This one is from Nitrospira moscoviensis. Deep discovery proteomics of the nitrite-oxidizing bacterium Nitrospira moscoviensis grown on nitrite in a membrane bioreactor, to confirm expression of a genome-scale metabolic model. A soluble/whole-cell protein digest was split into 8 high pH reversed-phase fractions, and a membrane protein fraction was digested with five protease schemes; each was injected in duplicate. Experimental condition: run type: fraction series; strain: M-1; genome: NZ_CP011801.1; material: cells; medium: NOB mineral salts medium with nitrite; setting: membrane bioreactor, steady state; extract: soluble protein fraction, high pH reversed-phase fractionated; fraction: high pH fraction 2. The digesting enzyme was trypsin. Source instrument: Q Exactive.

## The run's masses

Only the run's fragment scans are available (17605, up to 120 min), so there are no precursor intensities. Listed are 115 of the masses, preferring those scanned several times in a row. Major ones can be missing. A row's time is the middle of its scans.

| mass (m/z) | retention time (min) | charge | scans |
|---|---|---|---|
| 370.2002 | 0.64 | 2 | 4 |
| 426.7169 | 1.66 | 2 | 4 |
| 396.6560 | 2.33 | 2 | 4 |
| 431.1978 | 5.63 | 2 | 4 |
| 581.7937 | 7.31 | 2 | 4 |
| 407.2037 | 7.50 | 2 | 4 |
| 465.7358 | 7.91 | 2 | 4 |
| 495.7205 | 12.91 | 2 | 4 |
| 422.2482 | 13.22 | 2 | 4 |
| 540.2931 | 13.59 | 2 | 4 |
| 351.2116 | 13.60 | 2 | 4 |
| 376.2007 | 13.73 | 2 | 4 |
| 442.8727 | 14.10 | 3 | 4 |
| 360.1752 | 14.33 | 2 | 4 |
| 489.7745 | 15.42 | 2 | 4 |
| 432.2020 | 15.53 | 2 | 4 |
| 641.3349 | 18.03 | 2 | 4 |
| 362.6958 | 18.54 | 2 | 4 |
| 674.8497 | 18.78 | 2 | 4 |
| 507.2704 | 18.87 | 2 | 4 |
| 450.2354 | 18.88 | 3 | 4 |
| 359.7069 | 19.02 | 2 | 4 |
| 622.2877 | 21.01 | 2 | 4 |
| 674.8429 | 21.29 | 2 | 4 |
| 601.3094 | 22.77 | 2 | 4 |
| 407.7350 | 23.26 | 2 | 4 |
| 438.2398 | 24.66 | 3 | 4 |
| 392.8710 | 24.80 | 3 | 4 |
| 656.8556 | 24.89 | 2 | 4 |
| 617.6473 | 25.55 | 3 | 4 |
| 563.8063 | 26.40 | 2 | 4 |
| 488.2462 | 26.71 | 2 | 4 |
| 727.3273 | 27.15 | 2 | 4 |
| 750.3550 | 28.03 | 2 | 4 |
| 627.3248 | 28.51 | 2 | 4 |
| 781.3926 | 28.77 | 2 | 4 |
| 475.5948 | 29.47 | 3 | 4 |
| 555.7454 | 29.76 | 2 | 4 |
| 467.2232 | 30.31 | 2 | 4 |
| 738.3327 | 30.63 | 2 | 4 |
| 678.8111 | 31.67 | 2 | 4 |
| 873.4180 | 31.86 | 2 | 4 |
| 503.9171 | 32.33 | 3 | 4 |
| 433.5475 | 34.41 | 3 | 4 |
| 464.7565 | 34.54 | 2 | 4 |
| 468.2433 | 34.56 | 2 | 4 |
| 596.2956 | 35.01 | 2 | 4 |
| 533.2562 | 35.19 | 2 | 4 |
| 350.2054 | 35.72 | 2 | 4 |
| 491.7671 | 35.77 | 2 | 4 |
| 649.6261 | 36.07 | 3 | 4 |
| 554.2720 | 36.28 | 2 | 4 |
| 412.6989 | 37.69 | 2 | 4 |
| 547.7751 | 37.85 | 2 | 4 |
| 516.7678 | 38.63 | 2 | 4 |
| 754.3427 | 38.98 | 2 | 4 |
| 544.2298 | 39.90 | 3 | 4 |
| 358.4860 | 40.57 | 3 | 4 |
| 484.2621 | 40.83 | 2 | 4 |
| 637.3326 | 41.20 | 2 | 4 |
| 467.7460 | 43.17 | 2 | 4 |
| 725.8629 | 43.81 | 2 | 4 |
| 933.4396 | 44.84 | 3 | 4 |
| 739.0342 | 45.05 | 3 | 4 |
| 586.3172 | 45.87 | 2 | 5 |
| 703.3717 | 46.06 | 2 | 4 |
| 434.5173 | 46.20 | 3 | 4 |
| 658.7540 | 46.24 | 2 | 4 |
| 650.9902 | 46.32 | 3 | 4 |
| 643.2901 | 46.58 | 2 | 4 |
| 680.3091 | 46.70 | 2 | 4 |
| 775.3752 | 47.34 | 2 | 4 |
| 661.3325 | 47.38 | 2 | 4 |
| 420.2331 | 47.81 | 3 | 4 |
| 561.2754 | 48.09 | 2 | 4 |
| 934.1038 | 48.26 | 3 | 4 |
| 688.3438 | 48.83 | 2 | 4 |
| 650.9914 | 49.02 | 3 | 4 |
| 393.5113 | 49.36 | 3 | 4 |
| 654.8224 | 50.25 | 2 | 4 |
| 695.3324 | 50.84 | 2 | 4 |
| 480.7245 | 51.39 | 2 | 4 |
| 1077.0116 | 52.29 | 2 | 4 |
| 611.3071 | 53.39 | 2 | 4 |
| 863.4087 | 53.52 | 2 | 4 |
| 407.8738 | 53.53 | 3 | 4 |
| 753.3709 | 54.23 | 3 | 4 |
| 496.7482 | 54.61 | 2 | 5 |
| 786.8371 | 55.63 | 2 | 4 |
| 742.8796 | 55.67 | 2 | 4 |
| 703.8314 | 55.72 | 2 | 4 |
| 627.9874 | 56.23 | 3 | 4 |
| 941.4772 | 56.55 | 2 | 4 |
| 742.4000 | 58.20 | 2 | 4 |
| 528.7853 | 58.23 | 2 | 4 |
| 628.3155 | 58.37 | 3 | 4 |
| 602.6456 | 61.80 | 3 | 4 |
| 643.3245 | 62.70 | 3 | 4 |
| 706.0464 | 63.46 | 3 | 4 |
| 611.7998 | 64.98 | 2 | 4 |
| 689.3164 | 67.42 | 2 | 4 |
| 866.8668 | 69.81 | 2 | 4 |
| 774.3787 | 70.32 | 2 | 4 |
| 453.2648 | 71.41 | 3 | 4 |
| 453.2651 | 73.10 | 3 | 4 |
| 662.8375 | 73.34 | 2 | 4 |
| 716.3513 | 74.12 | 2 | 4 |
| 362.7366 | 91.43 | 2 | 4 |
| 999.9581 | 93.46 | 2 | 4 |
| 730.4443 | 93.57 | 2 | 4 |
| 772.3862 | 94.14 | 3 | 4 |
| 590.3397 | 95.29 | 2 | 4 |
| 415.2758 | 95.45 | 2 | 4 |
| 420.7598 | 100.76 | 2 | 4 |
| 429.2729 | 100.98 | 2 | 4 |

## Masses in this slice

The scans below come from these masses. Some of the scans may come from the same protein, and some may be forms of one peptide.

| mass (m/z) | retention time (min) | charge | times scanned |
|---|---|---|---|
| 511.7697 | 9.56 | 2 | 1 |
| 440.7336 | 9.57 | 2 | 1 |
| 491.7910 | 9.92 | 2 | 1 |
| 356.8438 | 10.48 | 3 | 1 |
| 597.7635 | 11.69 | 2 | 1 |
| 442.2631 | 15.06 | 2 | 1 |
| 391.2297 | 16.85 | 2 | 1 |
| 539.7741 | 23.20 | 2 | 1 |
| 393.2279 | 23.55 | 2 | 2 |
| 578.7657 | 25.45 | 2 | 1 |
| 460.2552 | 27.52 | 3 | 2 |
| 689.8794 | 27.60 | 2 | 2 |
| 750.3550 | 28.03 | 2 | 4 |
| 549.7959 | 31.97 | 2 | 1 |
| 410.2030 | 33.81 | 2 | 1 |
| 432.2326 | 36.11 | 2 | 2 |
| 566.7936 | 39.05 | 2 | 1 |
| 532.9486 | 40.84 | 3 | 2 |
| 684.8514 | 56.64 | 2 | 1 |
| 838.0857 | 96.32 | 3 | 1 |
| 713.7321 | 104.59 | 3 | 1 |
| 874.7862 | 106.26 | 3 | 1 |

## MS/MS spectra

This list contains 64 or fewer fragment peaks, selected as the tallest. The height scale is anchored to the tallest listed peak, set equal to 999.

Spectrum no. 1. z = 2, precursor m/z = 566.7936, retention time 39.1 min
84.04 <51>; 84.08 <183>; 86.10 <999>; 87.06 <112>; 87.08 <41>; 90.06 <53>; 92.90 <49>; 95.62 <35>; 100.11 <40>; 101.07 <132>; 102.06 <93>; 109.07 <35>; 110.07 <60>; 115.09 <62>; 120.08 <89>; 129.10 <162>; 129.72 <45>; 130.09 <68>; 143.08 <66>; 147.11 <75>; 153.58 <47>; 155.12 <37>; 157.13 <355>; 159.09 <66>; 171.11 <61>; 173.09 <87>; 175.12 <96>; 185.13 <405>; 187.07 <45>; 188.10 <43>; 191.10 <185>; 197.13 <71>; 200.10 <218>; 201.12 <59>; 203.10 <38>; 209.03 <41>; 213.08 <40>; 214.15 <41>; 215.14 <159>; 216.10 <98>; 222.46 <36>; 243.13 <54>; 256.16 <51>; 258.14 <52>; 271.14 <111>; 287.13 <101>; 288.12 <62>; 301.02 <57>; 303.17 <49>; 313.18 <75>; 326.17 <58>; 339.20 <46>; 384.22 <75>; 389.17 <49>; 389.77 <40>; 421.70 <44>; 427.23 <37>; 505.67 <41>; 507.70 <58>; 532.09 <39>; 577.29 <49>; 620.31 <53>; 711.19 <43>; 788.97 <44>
Hits:
1) LAAQLTETNTA | moderate, 65%
Protein: histidine kinase (NITMOv2_0714, A0A0K2G890), if the peptide is right
Peaks accounted for:
84.04: imm E-H2O
86.10: imm L/I
87.06: imm N
90.06: y1
101.07: imm Q
102.06: imm E
115.09: AA-CO internal
143.08: AA internal
157.13: a2
173.09: y2-H2O
185.13: b2
188.10: TN-CO internal
191.10: y2
197.13: LT-H2O internal
200.10: AQ internal
215.14: LT internal
216.10: TN internal
256.16: b3
271.14: AAQ internal
287.13: y3-H2O
288.12: y3-NH3
313.18: AQL internal
384.22: b4
389.17: y4-NH3

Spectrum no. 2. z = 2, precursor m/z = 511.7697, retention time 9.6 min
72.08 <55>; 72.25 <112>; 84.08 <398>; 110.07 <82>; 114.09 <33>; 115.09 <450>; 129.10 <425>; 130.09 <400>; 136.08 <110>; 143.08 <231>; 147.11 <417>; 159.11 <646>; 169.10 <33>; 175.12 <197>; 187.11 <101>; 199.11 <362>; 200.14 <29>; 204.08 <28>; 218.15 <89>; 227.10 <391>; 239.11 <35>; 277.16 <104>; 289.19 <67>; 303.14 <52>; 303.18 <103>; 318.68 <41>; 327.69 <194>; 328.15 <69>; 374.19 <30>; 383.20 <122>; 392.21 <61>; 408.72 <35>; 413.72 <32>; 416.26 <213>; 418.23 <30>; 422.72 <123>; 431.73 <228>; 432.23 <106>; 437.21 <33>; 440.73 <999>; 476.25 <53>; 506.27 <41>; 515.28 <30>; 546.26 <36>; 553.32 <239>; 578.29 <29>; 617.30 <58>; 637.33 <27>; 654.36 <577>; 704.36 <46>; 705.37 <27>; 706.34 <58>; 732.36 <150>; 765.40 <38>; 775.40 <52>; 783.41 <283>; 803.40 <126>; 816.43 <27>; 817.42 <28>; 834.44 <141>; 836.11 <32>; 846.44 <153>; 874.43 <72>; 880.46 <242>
Hits:
1) AAPETHLQR | very strong, 99%
Protein: histidine kinase (NITMOv2_0569, A0A0K2G7U8)
Peaks accounted for:
110.07: imm H
115.09: a2
143.08: b2
169.10: AP internal
175.12: y1
199.11: PE-CO internal
227.10: PE internal
239.11: TH internal
277.16: y4(2+)
303.18: y2
318.68: y5-H2O(2+)
327.69: y5(2+)
328.15: PET internal
383.20: y6-H2O(2+)
392.21: y6(2+)
416.26: y3
431.73: y7-H2O(2+)
440.73: y7(2+)
476.25: y8(2+)
553.32: y4
578.29: PETHL internal
654.36: y5
706.34: PETHLQ internal
765.40: y6-H2O
783.41: y6
880.46: y7

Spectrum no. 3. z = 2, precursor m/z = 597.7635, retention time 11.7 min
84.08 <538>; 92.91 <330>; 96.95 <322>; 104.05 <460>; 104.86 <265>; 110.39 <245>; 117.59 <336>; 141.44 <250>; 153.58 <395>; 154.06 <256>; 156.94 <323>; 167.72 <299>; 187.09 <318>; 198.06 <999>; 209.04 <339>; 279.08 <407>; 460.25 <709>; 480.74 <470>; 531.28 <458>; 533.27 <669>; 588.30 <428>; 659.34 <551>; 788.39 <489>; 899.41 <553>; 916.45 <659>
Hits:
1) MM(+15.99)QEQAPTSR | weak, 55%
2) M(+15.99)MQEQAPTSR | weak, 45%
These differ only in where the modification sits.
Protein: Pup deamidase/depupylase (dop, A0A0K2GGI6)
Peaks accounted for (best match):
104.05: imm M
279.08: b2
460.25: y4
531.28: y5
659.34: y6
788.39: y7
899.41: y8-NH3
916.45: y8

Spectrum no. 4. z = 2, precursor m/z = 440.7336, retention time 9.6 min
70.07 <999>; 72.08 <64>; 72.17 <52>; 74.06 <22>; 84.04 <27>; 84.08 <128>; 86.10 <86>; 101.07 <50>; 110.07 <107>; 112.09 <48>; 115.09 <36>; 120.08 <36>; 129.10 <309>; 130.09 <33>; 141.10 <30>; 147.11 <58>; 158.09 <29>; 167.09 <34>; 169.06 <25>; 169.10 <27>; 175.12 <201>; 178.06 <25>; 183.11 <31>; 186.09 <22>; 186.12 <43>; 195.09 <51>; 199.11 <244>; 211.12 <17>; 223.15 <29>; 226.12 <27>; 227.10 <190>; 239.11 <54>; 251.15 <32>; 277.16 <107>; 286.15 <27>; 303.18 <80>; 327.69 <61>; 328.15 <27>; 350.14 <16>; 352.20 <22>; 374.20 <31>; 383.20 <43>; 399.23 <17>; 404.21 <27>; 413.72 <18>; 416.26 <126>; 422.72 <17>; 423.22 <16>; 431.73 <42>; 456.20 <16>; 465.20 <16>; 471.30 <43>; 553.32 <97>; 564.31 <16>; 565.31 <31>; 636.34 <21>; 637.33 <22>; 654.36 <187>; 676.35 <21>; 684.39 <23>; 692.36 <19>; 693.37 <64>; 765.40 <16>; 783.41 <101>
Relative to scan 2, the neutral mass is about 142.07 Da lighter. Shared peaks include scan 2's y1, y2, y3, y4, y4(2+), y5, y5(2+) and y6.
Hits:
1) PETHLQR | very strong, 99%
Protein: histidine kinase (NITMOv2_0569, A0A0K2G7U8)
Peaks accounted for:
70.07: imm P
74.06: imm T
84.04: imm E-H2O
86.10: imm L/I
101.07: imm Q
110.07: imm H
112.09: imm R-NH3
158.09: y1-NH3
175.12: y1
199.11: a2
211.12: TH-CO internal
223.15: HL-CO internal
227.10: b2
239.11: TH internal
251.15: HL internal
277.16: y4(2+)
286.15: y2-NH3
303.18: y2
327.69: y5(2+)
328.15: b3
352.20: THL internal
383.20: y6-H2O(2+)
399.23: y3-NH3
416.26: y3
431.73: prec-H2O(2+)
465.20: b4
553.32: y4
637.33: y5-NH3
654.36: y5
765.40: y6-H2O
783.41: y6

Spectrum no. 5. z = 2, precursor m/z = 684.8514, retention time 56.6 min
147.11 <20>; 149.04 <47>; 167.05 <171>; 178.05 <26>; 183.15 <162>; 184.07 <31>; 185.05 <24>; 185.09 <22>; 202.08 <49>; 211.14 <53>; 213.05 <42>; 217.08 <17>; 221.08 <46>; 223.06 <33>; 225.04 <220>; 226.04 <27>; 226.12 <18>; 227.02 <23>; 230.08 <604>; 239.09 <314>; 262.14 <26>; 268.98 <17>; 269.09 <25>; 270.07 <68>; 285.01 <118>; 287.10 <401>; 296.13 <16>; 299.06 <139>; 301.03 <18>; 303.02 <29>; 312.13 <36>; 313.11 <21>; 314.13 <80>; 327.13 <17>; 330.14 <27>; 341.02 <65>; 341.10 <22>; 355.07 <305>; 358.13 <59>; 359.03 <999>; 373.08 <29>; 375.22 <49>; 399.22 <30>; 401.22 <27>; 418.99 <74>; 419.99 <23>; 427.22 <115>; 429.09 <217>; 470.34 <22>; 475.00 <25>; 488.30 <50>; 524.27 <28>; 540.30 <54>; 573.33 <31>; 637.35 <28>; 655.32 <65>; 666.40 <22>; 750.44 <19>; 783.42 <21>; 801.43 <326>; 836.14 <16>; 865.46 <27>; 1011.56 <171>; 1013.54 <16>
Hits:
1) NDGAPIPSEILDK | very strong, 99%
Protein: histidine kinase (NITMOv2_0569, A0A0K2G7U8)
Peaks accounted for:
147.11: y1
202.08: a2
213.05: b2-NH3
226.12: GAP internal
230.08: b2
262.14: y2
269.09: b3-H2O
270.07: b3-NH3
287.10: b3
314.13: PSE internal
330.14: a4
341.10: b4-NH3
358.13: b4
375.22: y3
401.22: y7(2+)
427.22: IPSE internal
488.30: y4
524.27: PIPSE internal
637.35: PIPSEI internal
655.32: PSEILD internal
783.42: y7-H2O
801.43: y7
1011.56: y9

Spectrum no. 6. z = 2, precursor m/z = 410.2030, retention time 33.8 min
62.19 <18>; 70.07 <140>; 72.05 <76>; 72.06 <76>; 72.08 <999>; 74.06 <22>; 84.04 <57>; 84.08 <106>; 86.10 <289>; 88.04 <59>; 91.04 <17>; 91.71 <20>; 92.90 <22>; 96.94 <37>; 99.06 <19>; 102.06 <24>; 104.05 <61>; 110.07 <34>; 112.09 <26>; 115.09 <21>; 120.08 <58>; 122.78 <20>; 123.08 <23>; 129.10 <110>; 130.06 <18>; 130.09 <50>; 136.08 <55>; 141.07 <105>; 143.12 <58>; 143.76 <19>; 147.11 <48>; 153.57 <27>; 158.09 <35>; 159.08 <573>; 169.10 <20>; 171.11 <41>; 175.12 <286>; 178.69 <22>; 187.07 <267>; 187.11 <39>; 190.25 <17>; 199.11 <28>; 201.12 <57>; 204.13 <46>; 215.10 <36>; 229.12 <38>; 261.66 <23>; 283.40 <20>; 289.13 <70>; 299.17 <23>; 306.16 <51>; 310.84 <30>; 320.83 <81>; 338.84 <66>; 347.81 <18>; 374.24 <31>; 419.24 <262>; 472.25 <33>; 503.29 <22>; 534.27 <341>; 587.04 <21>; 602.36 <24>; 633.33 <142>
Hits:
1) DAVDIMR | very strong, 99%
Protein: Sigma-54 dependent DNA-binding response regulator (NITMOv2_0987, A0A0K2G992)
Peaks accounted for:
72.08: imm V
86.10: imm L/I
88.04: a1
104.05: imm M
112.09: imm R-NH3
143.12: AV-CO internal
158.09: y1-NH3
159.08: a2
171.11: AV internal
175.12: y1
187.07: b2
187.11: VD-CO internal
201.12: DI-CO internal
215.10: VD internal
229.12: DI internal
289.13: y2-NH3
306.16: y2
419.24: y3
534.27: y4
633.33: y5

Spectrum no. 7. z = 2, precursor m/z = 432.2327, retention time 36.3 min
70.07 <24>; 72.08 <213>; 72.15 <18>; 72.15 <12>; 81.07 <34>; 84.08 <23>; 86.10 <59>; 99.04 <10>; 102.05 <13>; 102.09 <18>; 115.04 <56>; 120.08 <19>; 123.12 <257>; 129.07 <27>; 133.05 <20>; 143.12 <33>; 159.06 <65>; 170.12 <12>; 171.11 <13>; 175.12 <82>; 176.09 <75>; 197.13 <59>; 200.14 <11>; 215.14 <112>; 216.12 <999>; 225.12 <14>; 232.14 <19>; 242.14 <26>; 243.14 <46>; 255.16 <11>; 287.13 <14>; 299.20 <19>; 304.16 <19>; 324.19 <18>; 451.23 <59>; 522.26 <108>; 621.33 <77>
Hits:
1) EIVAFER | very strong, 99%
Protein: Pup deamidase/depupylase (dop, A0A0K2GGI6)
Peaks accounted for:
72.08: imm V
86.10: imm L/I
102.05: a1
120.08: imm F
175.12: y1
215.14: a2
225.12: b2-H2O
287.13: y2-NH3
304.16: y2
324.19: b3-H2O
451.23: y3
522.26: y4
621.33: y5

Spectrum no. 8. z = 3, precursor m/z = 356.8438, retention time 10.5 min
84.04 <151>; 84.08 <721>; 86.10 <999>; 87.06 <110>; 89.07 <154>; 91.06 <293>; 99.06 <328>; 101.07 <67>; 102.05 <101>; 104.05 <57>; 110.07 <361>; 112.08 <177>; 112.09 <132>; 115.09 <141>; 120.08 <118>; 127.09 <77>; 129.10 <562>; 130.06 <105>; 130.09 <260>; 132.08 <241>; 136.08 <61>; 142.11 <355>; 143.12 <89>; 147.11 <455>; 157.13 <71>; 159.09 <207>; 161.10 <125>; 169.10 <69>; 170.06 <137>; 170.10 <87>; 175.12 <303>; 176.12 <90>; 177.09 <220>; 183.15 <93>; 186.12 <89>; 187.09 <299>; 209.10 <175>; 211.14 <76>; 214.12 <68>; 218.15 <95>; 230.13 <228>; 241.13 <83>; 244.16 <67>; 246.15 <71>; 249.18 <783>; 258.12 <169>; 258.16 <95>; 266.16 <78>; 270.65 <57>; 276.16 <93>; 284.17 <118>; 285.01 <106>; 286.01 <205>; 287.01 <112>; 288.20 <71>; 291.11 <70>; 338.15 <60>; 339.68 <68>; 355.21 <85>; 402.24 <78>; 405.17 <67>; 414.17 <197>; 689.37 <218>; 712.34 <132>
Hits:
1) AWVNNEAHK | very strong, 98%
Protein: Putative Acriflavine resistance protein A (NITMOv2_2411, A0A0K2GCZ0)
Peaks accounted for:
84.04: imm E-H2O
84.08: imm K-NH3
87.06: imm N
102.05: imm E
110.07: imm H
129.10: y1-H2O
130.09: y1-NH3
147.11: y1
159.09: imm W
230.13: a2
258.12: b2
266.16: y2-H2O
284.17: y2
355.21: y3
712.34: y6

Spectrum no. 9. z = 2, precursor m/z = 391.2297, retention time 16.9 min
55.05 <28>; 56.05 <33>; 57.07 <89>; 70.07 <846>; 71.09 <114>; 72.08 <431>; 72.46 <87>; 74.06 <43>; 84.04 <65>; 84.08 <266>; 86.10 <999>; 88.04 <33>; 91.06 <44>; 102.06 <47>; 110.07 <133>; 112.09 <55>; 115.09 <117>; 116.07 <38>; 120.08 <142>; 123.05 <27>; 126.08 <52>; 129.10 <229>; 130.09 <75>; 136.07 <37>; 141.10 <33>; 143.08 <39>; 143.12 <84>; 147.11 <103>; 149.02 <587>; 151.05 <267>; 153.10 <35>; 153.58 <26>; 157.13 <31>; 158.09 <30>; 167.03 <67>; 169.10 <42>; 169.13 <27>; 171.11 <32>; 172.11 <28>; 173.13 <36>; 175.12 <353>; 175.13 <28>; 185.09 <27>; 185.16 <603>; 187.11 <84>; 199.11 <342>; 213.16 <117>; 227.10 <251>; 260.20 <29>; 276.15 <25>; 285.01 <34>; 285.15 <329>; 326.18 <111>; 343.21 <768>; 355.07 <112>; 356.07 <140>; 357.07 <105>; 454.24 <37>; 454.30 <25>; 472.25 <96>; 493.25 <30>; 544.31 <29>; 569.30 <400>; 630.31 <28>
Hits:
1) LVPEPAR | strong, 95%
Protein: histidine kinase (NITMOv2_0714, A0A0K2G890)
Peaks accounted for:
70.07: imm P
72.08: imm V
84.04: imm E-H2O
86.10: imm L/I
102.06: imm E
112.09: imm R-NH3
141.10: PA-CO internal
158.09: y1-NH3
169.10: PA internal
175.12: y1
185.16: a2
199.11: PE-CO internal
213.16: b2
227.10: PE internal
276.15: y5-H2O(2+)
285.15: y5(2+)
326.18: y3-NH3
343.21: y3
454.24: y4-H2O
472.25: y4
569.30: y5

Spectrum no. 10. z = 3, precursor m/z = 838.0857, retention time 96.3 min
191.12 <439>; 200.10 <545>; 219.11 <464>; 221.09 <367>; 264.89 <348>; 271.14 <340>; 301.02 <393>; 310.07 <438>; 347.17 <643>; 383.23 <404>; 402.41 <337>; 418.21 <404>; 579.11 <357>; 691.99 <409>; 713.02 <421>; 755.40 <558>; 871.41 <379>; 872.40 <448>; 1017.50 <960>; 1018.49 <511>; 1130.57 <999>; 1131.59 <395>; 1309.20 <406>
Hits:
1) FAQALYGASWTSVLFDGEHATIK | strong, 90%
Protein: Pup deamidase/depupylase (dop, A0A0K2GGI6)
Peaks accounted for:
191.12: a2
200.10: AQ internal
219.11: b2
221.09: YG internal
347.17: b3
418.21: b4
755.40: y7
1017.50: y9
1130.57: y10

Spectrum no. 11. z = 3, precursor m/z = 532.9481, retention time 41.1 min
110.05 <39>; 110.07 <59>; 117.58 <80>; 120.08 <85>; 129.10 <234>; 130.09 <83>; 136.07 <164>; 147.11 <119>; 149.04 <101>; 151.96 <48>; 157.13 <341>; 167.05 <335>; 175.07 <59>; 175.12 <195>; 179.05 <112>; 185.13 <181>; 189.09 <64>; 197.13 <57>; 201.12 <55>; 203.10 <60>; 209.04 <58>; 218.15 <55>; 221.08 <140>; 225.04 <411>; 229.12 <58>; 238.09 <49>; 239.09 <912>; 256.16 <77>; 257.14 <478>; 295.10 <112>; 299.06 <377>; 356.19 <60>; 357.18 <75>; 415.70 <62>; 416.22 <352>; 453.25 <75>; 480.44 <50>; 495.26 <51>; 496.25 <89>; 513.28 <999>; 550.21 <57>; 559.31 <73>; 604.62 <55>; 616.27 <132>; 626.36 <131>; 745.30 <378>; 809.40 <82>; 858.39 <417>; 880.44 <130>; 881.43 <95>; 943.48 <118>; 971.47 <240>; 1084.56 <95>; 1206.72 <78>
Hits:
1) TNREDEILLPPSGR | very strong, 99%
Protein: histidine kinase (NITMOv2_0714, A0A0K2G890)
Peaks accounted for:
175.12: y1
257.14: y5(2+)
416.22: y4
495.26: y5-H2O
496.25: y5-NH3
513.28: y5
616.27: b5
626.36: y6
745.30: b6
858.39: b7
943.48: a8
971.47: b8
1084.56: b9

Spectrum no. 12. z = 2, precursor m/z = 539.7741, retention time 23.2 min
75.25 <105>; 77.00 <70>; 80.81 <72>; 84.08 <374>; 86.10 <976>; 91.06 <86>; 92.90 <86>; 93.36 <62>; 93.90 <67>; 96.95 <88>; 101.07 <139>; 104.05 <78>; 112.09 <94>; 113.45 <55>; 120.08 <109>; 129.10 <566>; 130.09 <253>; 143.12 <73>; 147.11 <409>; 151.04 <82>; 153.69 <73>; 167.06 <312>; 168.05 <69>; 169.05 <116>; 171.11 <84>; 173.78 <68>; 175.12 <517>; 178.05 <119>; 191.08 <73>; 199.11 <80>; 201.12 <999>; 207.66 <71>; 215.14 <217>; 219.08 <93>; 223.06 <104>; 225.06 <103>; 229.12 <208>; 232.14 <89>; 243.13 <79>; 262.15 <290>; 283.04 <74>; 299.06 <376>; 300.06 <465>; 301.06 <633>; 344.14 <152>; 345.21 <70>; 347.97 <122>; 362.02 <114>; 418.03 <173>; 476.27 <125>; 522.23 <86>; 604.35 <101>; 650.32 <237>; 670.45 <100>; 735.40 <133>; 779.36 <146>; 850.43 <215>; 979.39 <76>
Hits:
1) DLDMKETVK | very strong, 98%
Protein: Pup deamidase/depupylase (dop, A0A0K2GGI6)
Peaks accounted for:
84.08: imm K-NH3
86.10: imm L/I
104.05: imm M
129.10: y1-H2O
130.09: y1-NH3
147.11: y1
201.12: a2
229.12: b2
344.14: b3
476.27: y4
735.40: y6
850.43: y7

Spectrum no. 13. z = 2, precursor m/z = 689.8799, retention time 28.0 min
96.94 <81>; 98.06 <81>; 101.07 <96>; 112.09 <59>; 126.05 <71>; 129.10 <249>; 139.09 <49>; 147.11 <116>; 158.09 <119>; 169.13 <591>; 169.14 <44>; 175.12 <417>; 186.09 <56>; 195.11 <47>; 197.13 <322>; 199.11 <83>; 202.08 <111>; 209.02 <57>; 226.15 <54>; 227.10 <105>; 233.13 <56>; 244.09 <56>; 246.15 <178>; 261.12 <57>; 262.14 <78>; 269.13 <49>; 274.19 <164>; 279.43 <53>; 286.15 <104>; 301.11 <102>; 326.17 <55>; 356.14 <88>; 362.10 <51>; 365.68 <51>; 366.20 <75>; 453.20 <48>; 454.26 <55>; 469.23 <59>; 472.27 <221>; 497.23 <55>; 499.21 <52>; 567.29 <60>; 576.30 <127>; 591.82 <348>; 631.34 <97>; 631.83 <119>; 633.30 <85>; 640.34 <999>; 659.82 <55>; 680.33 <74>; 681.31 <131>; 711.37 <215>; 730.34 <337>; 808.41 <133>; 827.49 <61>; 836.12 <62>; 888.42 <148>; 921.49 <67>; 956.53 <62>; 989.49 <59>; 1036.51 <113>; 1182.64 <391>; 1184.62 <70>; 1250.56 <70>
Hits:
1) VPPEELNKPLDK | very strong, 99%
Protein: Putative Acriflavine resistance protein A (NITMOv2_2411, A0A0K2GCZ0)
Peaks accounted for:
129.10: y1-H2O
147.11: y1
169.13: a2
195.11: PP internal
197.13: b2
199.11: PE-CO internal
226.15: KP internal
227.10: PE internal
262.14: y2
326.17: PLD internal
356.14: PEE internal
453.20: PPEE internal
454.26: y4-H2O
469.23: PEEL internal
472.27: y4
591.82: y10(2+)
631.34: y11-H2O(2+)
631.83: y11-NH3(2+)
640.34: y11(2+)
711.37: PEELNK internal
827.49: y7
956.53: y8
1182.64: y10

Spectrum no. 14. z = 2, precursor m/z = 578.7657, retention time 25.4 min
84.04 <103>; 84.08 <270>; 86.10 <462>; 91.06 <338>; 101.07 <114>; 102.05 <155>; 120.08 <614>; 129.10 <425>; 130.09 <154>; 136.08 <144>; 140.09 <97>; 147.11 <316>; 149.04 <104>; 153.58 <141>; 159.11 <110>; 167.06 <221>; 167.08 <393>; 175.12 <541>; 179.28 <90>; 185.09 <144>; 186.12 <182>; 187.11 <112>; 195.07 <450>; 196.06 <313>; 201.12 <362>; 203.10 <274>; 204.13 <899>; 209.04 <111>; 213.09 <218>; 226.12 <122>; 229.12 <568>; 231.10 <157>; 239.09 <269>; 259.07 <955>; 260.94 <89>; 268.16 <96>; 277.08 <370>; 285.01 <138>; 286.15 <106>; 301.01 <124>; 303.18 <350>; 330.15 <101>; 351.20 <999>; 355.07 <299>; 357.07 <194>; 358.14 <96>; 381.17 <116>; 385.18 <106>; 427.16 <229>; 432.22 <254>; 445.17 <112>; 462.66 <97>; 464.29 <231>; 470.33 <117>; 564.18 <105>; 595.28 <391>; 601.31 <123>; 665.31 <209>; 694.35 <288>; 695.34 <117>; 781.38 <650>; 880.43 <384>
Hits:
1) EM(+15.99)VSVYEQR | very strong, 99%
Protein: Ribbon-helix-helix protein CopG domain-containing protein (NITMOv2_1575, A0A0K2GAV9)
Peaks accounted for:
84.04: imm E-H2O
101.07: imm Q
102.05: a1
136.08: imm Y
175.12: y1
213.09: b2-CH4SO
259.07: b2-H2O
277.08: b2
286.15: y2-NH3
303.18: y2
358.14: b3-H2O
432.22: y3
445.17: b4-H2O
595.28: y4
694.35: y5
781.38: y6
880.43: y7

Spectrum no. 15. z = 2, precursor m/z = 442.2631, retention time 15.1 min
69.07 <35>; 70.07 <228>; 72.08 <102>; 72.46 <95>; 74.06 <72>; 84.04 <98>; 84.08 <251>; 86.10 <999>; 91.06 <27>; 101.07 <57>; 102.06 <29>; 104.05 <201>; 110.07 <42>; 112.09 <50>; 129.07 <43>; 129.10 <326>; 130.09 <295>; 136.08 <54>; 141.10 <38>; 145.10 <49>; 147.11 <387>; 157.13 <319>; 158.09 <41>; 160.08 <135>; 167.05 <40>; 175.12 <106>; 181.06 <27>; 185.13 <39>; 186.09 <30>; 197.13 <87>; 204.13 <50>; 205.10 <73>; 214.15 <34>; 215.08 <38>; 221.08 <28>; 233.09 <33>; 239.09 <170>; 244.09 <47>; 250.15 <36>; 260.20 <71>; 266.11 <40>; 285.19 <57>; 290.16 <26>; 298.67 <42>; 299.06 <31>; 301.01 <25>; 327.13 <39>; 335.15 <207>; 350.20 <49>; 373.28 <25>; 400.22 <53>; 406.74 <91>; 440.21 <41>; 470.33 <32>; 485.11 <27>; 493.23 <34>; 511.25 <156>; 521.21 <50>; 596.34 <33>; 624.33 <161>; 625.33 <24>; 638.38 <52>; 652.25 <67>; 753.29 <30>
Hits: not identified

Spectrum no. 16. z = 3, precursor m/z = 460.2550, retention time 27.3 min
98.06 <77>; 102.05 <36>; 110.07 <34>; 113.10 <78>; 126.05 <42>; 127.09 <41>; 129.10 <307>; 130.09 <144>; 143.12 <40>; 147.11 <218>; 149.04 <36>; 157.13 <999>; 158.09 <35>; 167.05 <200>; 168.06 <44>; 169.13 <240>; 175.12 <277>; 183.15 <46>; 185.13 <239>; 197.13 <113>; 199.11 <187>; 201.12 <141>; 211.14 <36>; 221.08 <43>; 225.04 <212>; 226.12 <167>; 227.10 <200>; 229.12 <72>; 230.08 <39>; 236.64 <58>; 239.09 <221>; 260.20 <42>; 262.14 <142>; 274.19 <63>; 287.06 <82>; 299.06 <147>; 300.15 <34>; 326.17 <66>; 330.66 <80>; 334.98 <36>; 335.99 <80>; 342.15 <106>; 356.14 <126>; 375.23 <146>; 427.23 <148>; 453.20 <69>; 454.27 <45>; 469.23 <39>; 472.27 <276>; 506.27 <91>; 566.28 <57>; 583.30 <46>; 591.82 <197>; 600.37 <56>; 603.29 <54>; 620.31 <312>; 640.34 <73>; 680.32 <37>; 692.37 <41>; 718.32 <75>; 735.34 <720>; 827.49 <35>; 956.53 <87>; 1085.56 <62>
The same neutral mass as scan 13, in a different charge state. Recurring here: that scan's b2, y1, y2, y4, y7, y8, y10(2+) and y11(2+).
Hits:
1) VPPEELNKPLDK | very strong, 99%
Protein: Putative Acriflavine resistance protein A (NITMOv2_2411, A0A0K2GCZ0)
Peaks accounted for:
102.05: imm E
129.10: y1-H2O
130.09: y1-NH3
147.11: y1
169.13: a2
197.13: b2
236.64: y4(2+)
262.14: y2
326.17: PLD internal
356.14: PEE internal
427.23: y11(3+)
453.20: PPEE internal
454.27: y4-H2O
469.23: PEEL internal
472.27: y4
566.28: PPEEL internal
583.30: y10-NH3(2+)
591.82: y10(2+)
600.37: y5
640.34: y11(2+)
680.32: PPEELN internal
827.49: y7
956.53: y8

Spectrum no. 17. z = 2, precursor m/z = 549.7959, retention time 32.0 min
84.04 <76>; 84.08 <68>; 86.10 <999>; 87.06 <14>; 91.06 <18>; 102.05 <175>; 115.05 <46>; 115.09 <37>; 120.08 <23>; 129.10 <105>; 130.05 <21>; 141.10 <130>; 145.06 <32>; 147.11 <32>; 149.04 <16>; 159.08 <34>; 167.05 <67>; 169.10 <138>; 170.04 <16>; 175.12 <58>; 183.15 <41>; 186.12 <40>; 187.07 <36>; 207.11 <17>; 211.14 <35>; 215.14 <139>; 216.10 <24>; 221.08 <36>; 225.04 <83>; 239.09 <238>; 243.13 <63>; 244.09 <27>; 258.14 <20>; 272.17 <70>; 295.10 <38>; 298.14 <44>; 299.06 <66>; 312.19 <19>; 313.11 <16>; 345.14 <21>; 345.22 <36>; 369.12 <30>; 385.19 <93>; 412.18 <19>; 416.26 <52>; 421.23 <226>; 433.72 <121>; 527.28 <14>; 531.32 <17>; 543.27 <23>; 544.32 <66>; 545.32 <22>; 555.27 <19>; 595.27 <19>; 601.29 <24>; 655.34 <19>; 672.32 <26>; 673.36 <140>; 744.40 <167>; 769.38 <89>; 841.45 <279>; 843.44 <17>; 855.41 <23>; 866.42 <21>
Hits:
1) SGLPAEQAGLR | very strong, 99%
Protein: PDZ domain-containing protein (NITMOv2_3593, A0A0K2GGA6)
Peaks accounted for:
84.04: imm E-H2O
86.10: imm L/I
102.05: imm E
141.10: PA-CO internal
145.06: b2
169.10: PA internal
175.12: y1
183.15: LP-CO internal
211.14: LP internal
258.14: b3
298.14: PAE internal
345.22: y3
416.26: y4
421.23: y8(2+)
544.32: y5
555.27: b6
655.34: y6-H2O
673.36: y6
744.40: y7
841.45: y8

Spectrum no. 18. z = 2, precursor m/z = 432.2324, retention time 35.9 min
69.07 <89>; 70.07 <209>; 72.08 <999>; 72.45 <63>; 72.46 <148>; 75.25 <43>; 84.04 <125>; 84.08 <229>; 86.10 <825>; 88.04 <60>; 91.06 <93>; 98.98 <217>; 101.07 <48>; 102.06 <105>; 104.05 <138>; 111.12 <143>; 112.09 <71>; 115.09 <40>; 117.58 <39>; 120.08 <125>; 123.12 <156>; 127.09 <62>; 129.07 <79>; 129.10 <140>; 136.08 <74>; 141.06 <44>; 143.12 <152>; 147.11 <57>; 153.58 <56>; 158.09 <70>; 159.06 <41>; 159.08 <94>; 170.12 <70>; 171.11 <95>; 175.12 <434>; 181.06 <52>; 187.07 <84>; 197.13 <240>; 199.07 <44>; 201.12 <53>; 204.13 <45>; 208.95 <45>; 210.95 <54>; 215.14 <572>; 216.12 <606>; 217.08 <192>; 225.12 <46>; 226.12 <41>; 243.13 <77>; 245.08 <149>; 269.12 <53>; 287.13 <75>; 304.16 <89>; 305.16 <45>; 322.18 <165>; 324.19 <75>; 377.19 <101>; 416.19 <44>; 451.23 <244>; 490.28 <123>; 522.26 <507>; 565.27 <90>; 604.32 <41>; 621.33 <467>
Same precursor as scan 7 and at about the same time. Recurring here: that scan's y1, y2, y3, y4 and y5.
Hits:
1) EIVAFER | very strong, 99%
Protein: Pup deamidase/depupylase (dop, A0A0K2GGI6)
Peaks accounted for:
72.08: imm V
84.04: imm E-H2O
86.10: imm L/I
102.06: a1
112.09: imm R-NH3
120.08: imm F
143.12: VA-CO internal
158.09: y1-NH3
171.11: VA internal
175.12: y1
215.14: a2
225.12: b2-H2O
243.13: b2
287.13: y2-NH3
304.16: y2
324.19: b3-H2O
451.23: y3
522.26: y4
621.33: y5

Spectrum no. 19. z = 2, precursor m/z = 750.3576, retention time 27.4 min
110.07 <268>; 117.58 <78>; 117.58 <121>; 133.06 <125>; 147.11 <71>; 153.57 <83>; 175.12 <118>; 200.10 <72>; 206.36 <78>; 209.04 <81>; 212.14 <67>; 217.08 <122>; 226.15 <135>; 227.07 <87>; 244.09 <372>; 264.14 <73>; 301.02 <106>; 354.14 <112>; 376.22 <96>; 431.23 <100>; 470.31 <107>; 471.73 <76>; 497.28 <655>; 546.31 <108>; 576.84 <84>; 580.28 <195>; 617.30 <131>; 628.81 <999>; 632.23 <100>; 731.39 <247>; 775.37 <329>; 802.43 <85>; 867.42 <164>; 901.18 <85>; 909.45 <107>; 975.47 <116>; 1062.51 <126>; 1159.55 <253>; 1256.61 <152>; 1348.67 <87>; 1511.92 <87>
Hits:
1) DQPPSSLSAGEQQR | very strong, 99%
Protein: Cell division ATP-binding protein FtsE (ftsE, A0A0K2GG77)
Peaks accounted for:
175.12: y1
227.07: b2-NH3
244.09: b2
431.23: y3
580.28: y11(2+)
617.30: y5
628.81: y12(2+)
775.37: y7
975.47: y9
1062.51: y10
1159.55: y11
1256.61: y12
Probably co-isolated: DTHYDPASDPGAPR/2 at m/z 749.82, with b2 217.08, b3 354.14, y5 497.28, b5 632.23, y9 867.42

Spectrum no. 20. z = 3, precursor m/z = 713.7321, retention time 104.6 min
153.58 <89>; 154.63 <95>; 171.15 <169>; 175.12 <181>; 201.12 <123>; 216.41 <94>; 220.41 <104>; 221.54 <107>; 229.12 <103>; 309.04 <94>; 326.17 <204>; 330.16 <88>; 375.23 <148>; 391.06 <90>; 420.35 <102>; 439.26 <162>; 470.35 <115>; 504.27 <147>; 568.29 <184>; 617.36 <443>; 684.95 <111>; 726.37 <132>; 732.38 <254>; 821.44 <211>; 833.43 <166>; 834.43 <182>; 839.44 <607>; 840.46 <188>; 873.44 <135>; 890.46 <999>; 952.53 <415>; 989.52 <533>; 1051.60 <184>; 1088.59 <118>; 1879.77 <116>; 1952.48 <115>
Hits:
1) IPEVLESALVVVGTDLEVTR | very strong, 99%
Protein: histidine kinase (NITMOv2_0569, A0A0K2G7U8)
Peaks accounted for:
175.12: y1
201.12: VT internal
229.12: EV internal
326.17: PEV internal
330.16: LES internal
375.23: y3
439.26: b4
504.27: y4
568.29: PEVLE internal
617.36: y5
732.38: y6
821.44: b8-H2O
833.43: y7
839.44: b8
873.44: y8-NH3
890.46: y8
952.53: b9
989.52: y9
1051.60: b10
1088.59: y10

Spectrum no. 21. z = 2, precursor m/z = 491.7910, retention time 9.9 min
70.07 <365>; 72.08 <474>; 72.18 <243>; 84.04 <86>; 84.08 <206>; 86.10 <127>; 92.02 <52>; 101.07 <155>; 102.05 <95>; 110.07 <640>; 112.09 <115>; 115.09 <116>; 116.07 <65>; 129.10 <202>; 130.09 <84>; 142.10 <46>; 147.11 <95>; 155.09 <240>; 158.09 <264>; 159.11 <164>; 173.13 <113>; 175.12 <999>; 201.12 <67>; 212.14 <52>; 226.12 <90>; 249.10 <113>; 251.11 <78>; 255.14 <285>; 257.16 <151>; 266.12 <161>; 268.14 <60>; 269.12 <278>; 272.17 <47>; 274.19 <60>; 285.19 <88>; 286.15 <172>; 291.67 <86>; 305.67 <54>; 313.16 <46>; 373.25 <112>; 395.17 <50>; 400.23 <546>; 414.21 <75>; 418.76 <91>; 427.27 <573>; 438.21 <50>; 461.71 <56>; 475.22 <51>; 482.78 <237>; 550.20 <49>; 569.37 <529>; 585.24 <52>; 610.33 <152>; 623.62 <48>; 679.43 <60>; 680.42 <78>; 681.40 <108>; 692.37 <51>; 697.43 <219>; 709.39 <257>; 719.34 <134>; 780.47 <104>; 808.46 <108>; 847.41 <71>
Hits:
1) ERQPVVVR | very strong, 99%
Protein: histidine kinase (NITMOv2_3002, A0A0K2GFP7)
Peaks accounted for:
70.07: imm P
72.08: imm V
84.04: imm E-H2O
101.07: imm Q
102.05: a1
112.09: imm R-NH3
158.09: y1-NH3
175.12: y1
226.12: QP internal
257.16: y2-NH3
268.14: b2-H2O
269.12: b2-NH3
274.19: y2
285.19: y5(2+)
286.15: b2
305.67: b5(2+)
373.25: y3
414.21: b3
418.76: y7-NH3(2+)
427.27: y7(2+)
482.78: prec-H2O(2+)
569.37: y5
610.33: b5
680.42: y6-NH3
681.40: a6
692.37: b6-NH3
697.43: y6
709.39: b6
780.47: a7
808.46: b7
Probably co-isolated: HQFGDPQR/2 at m/z 492.73, with b2 266.12, y3 400.23, b5 585.24, y6 719.34, y7 847.41

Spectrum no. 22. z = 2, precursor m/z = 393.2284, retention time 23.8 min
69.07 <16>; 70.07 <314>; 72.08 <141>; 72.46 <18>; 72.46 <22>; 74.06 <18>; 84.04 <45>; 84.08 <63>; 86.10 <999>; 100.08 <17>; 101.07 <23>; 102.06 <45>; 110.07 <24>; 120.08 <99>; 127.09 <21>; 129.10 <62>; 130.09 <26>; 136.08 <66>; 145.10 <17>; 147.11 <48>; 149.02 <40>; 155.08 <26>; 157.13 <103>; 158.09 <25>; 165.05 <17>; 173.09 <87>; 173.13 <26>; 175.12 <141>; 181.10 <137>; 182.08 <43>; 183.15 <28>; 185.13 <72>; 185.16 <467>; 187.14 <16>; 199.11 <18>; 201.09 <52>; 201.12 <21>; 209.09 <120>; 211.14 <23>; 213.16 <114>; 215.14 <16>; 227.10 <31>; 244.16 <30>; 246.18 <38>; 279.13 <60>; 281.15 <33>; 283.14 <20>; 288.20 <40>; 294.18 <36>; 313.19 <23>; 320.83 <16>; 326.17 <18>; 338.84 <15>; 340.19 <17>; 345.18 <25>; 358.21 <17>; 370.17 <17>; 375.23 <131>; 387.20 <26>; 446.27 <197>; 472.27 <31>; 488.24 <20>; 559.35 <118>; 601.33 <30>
Hits:
1) EPLASIR | moderate, 80%
Protein: histidine kinase (NITMOv2_0569, A0A0K2G7U8), if the peptide is right
Peaks accounted for:
70.07: imm P
84.04: imm E-H2O
86.10: imm L/I
102.06: a1
157.13: LA-CO internal
158.09: y1-NH3
173.13: SI-CO internal
175.12: y1
183.15: PL-CO internal
185.13: LA internal
199.11: a2
201.12: SI internal
209.09: b2-H2O
211.14: PL internal
227.10: b2
288.20: y2
340.19: b3
358.21: y3-NH3
375.23: y3
446.27: y4
559.35: y5

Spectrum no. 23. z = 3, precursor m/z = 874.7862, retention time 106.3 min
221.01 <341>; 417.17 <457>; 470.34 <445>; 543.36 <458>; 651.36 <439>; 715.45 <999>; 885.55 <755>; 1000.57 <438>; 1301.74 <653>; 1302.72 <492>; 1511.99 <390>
Hits:
1) AGGIDMILADYSLPGFDGITALALAR with an M+1 precursor | weak, 60%
Protein: histidine kinase (NITMOv2_0153, A0A0K2G6M1), if the peptide is right
Peaks accounted for:
417.17: PGFD internal
543.36: y5
651.36: y13(2+)
715.45: y7
885.55: y9
1000.57: y10
1301.74: y13

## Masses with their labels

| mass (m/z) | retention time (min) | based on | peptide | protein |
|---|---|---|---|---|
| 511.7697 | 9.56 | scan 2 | AAPETHLQR | histidine kinase (A0A0K2G7U8) |
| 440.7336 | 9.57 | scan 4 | PETHLQR | histidine kinase (A0A0K2G7U8) |
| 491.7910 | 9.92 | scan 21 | ERQPVVVR | histidine kinase (A0A0K2GFP7) |
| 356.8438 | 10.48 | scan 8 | AWVNNEAHK | Putative Acriflavine resistance protein A (A0A0K2GCZ0) |
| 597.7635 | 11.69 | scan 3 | MM(+15.99)QEQAPTSR (site uncertain) | dop |
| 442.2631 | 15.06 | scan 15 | unknown | - |
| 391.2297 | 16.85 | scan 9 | LVPEPAR | histidine kinase (A0A0K2G890) |
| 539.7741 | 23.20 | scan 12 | DLDMKETVK | dop |
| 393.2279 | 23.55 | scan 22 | EPLASIR (uncertain) | histidine kinase (A0A0K2G7U8), if the peptide is right |
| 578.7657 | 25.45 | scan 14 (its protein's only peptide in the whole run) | EM(+15.99)VSVYEQR | Ribbon-helix-helix protein CopG domain-containing protein (A0A0K2GAV9) (rests on one peptide) |
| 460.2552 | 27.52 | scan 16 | VPPEELNKPLDK | Putative Acriflavine resistance protein A (A0A0K2GCZ0) |
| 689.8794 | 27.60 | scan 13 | VPPEELNKPLDK | Putative Acriflavine resistance protein A (A0A0K2GCZ0) |
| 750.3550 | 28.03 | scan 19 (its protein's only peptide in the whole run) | DQPPSSLSAGEQQR | ftsE (rests on one peptide) |
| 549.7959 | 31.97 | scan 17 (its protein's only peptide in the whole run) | SGLPAEQAGLR | PDZ domain-containing protein (A0A0K2GGA6) (rests on one peptide) |
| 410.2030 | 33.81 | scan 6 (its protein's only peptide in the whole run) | DAVDIMR | Sigma-54 dependent DNA-binding response regulator (A0A0K2G992) (rests on one peptide) |
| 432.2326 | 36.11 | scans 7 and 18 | EIVAFER | dop |
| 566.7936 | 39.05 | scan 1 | LAAQLTETNTA (uncertain) | histidine kinase (A0A0K2G890), if the peptide is right |
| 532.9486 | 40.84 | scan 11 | TNREDEILLPPSGR | histidine kinase (A0A0K2G890) |
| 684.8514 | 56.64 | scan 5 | NDGAPIPSEILDK | histidine kinase (A0A0K2G7U8) |
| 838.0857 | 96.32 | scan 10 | FAQALYGASWTSVLFDGEHATIK | dop |
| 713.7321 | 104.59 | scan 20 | IPEVLESALVVVGTDLEVTR | histidine kinase (A0A0K2G7U8) |
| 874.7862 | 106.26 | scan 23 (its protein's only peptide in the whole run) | AGGIDMILADYSLPGFDGITALALAR with an M+1 precursor (uncertain) | histidine kinase (A0A0K2G6M1), if the peptide is right (rests on one peptide) |

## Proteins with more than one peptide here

- Scans 2, 4, 5 and 20: 4 peptides of histidine kinase (NITMOv2_0569, A0A0K2G7U8). These scans cover residues 31-39, 464-483 and 546-558 of its 627 residues. Scan 22 may belong here too.
- Scans 3, 7, 10, 12 and 18: 4 peptides of Pup deamidase/depupylase (dop, A0A0K2GGI6). These scans cover residues 1-10, 113-119, 295-303 and 444-466 of its 500 residues.
- Scans 8, 13 and 16: 2 peptides of Putative Acriflavine resistance protein A (NITMOv2_2411, A0A0K2GCZ0). These scans cover residues 186-197 and 296-304 of its 392 residues.
- Scans 9 and 11: 2 peptides of histidine kinase (NITMOv2_0714, A0A0K2G890). These scans cover residues 322-335 and 515-521 of its 618 residues. Scan 1 may belong here too.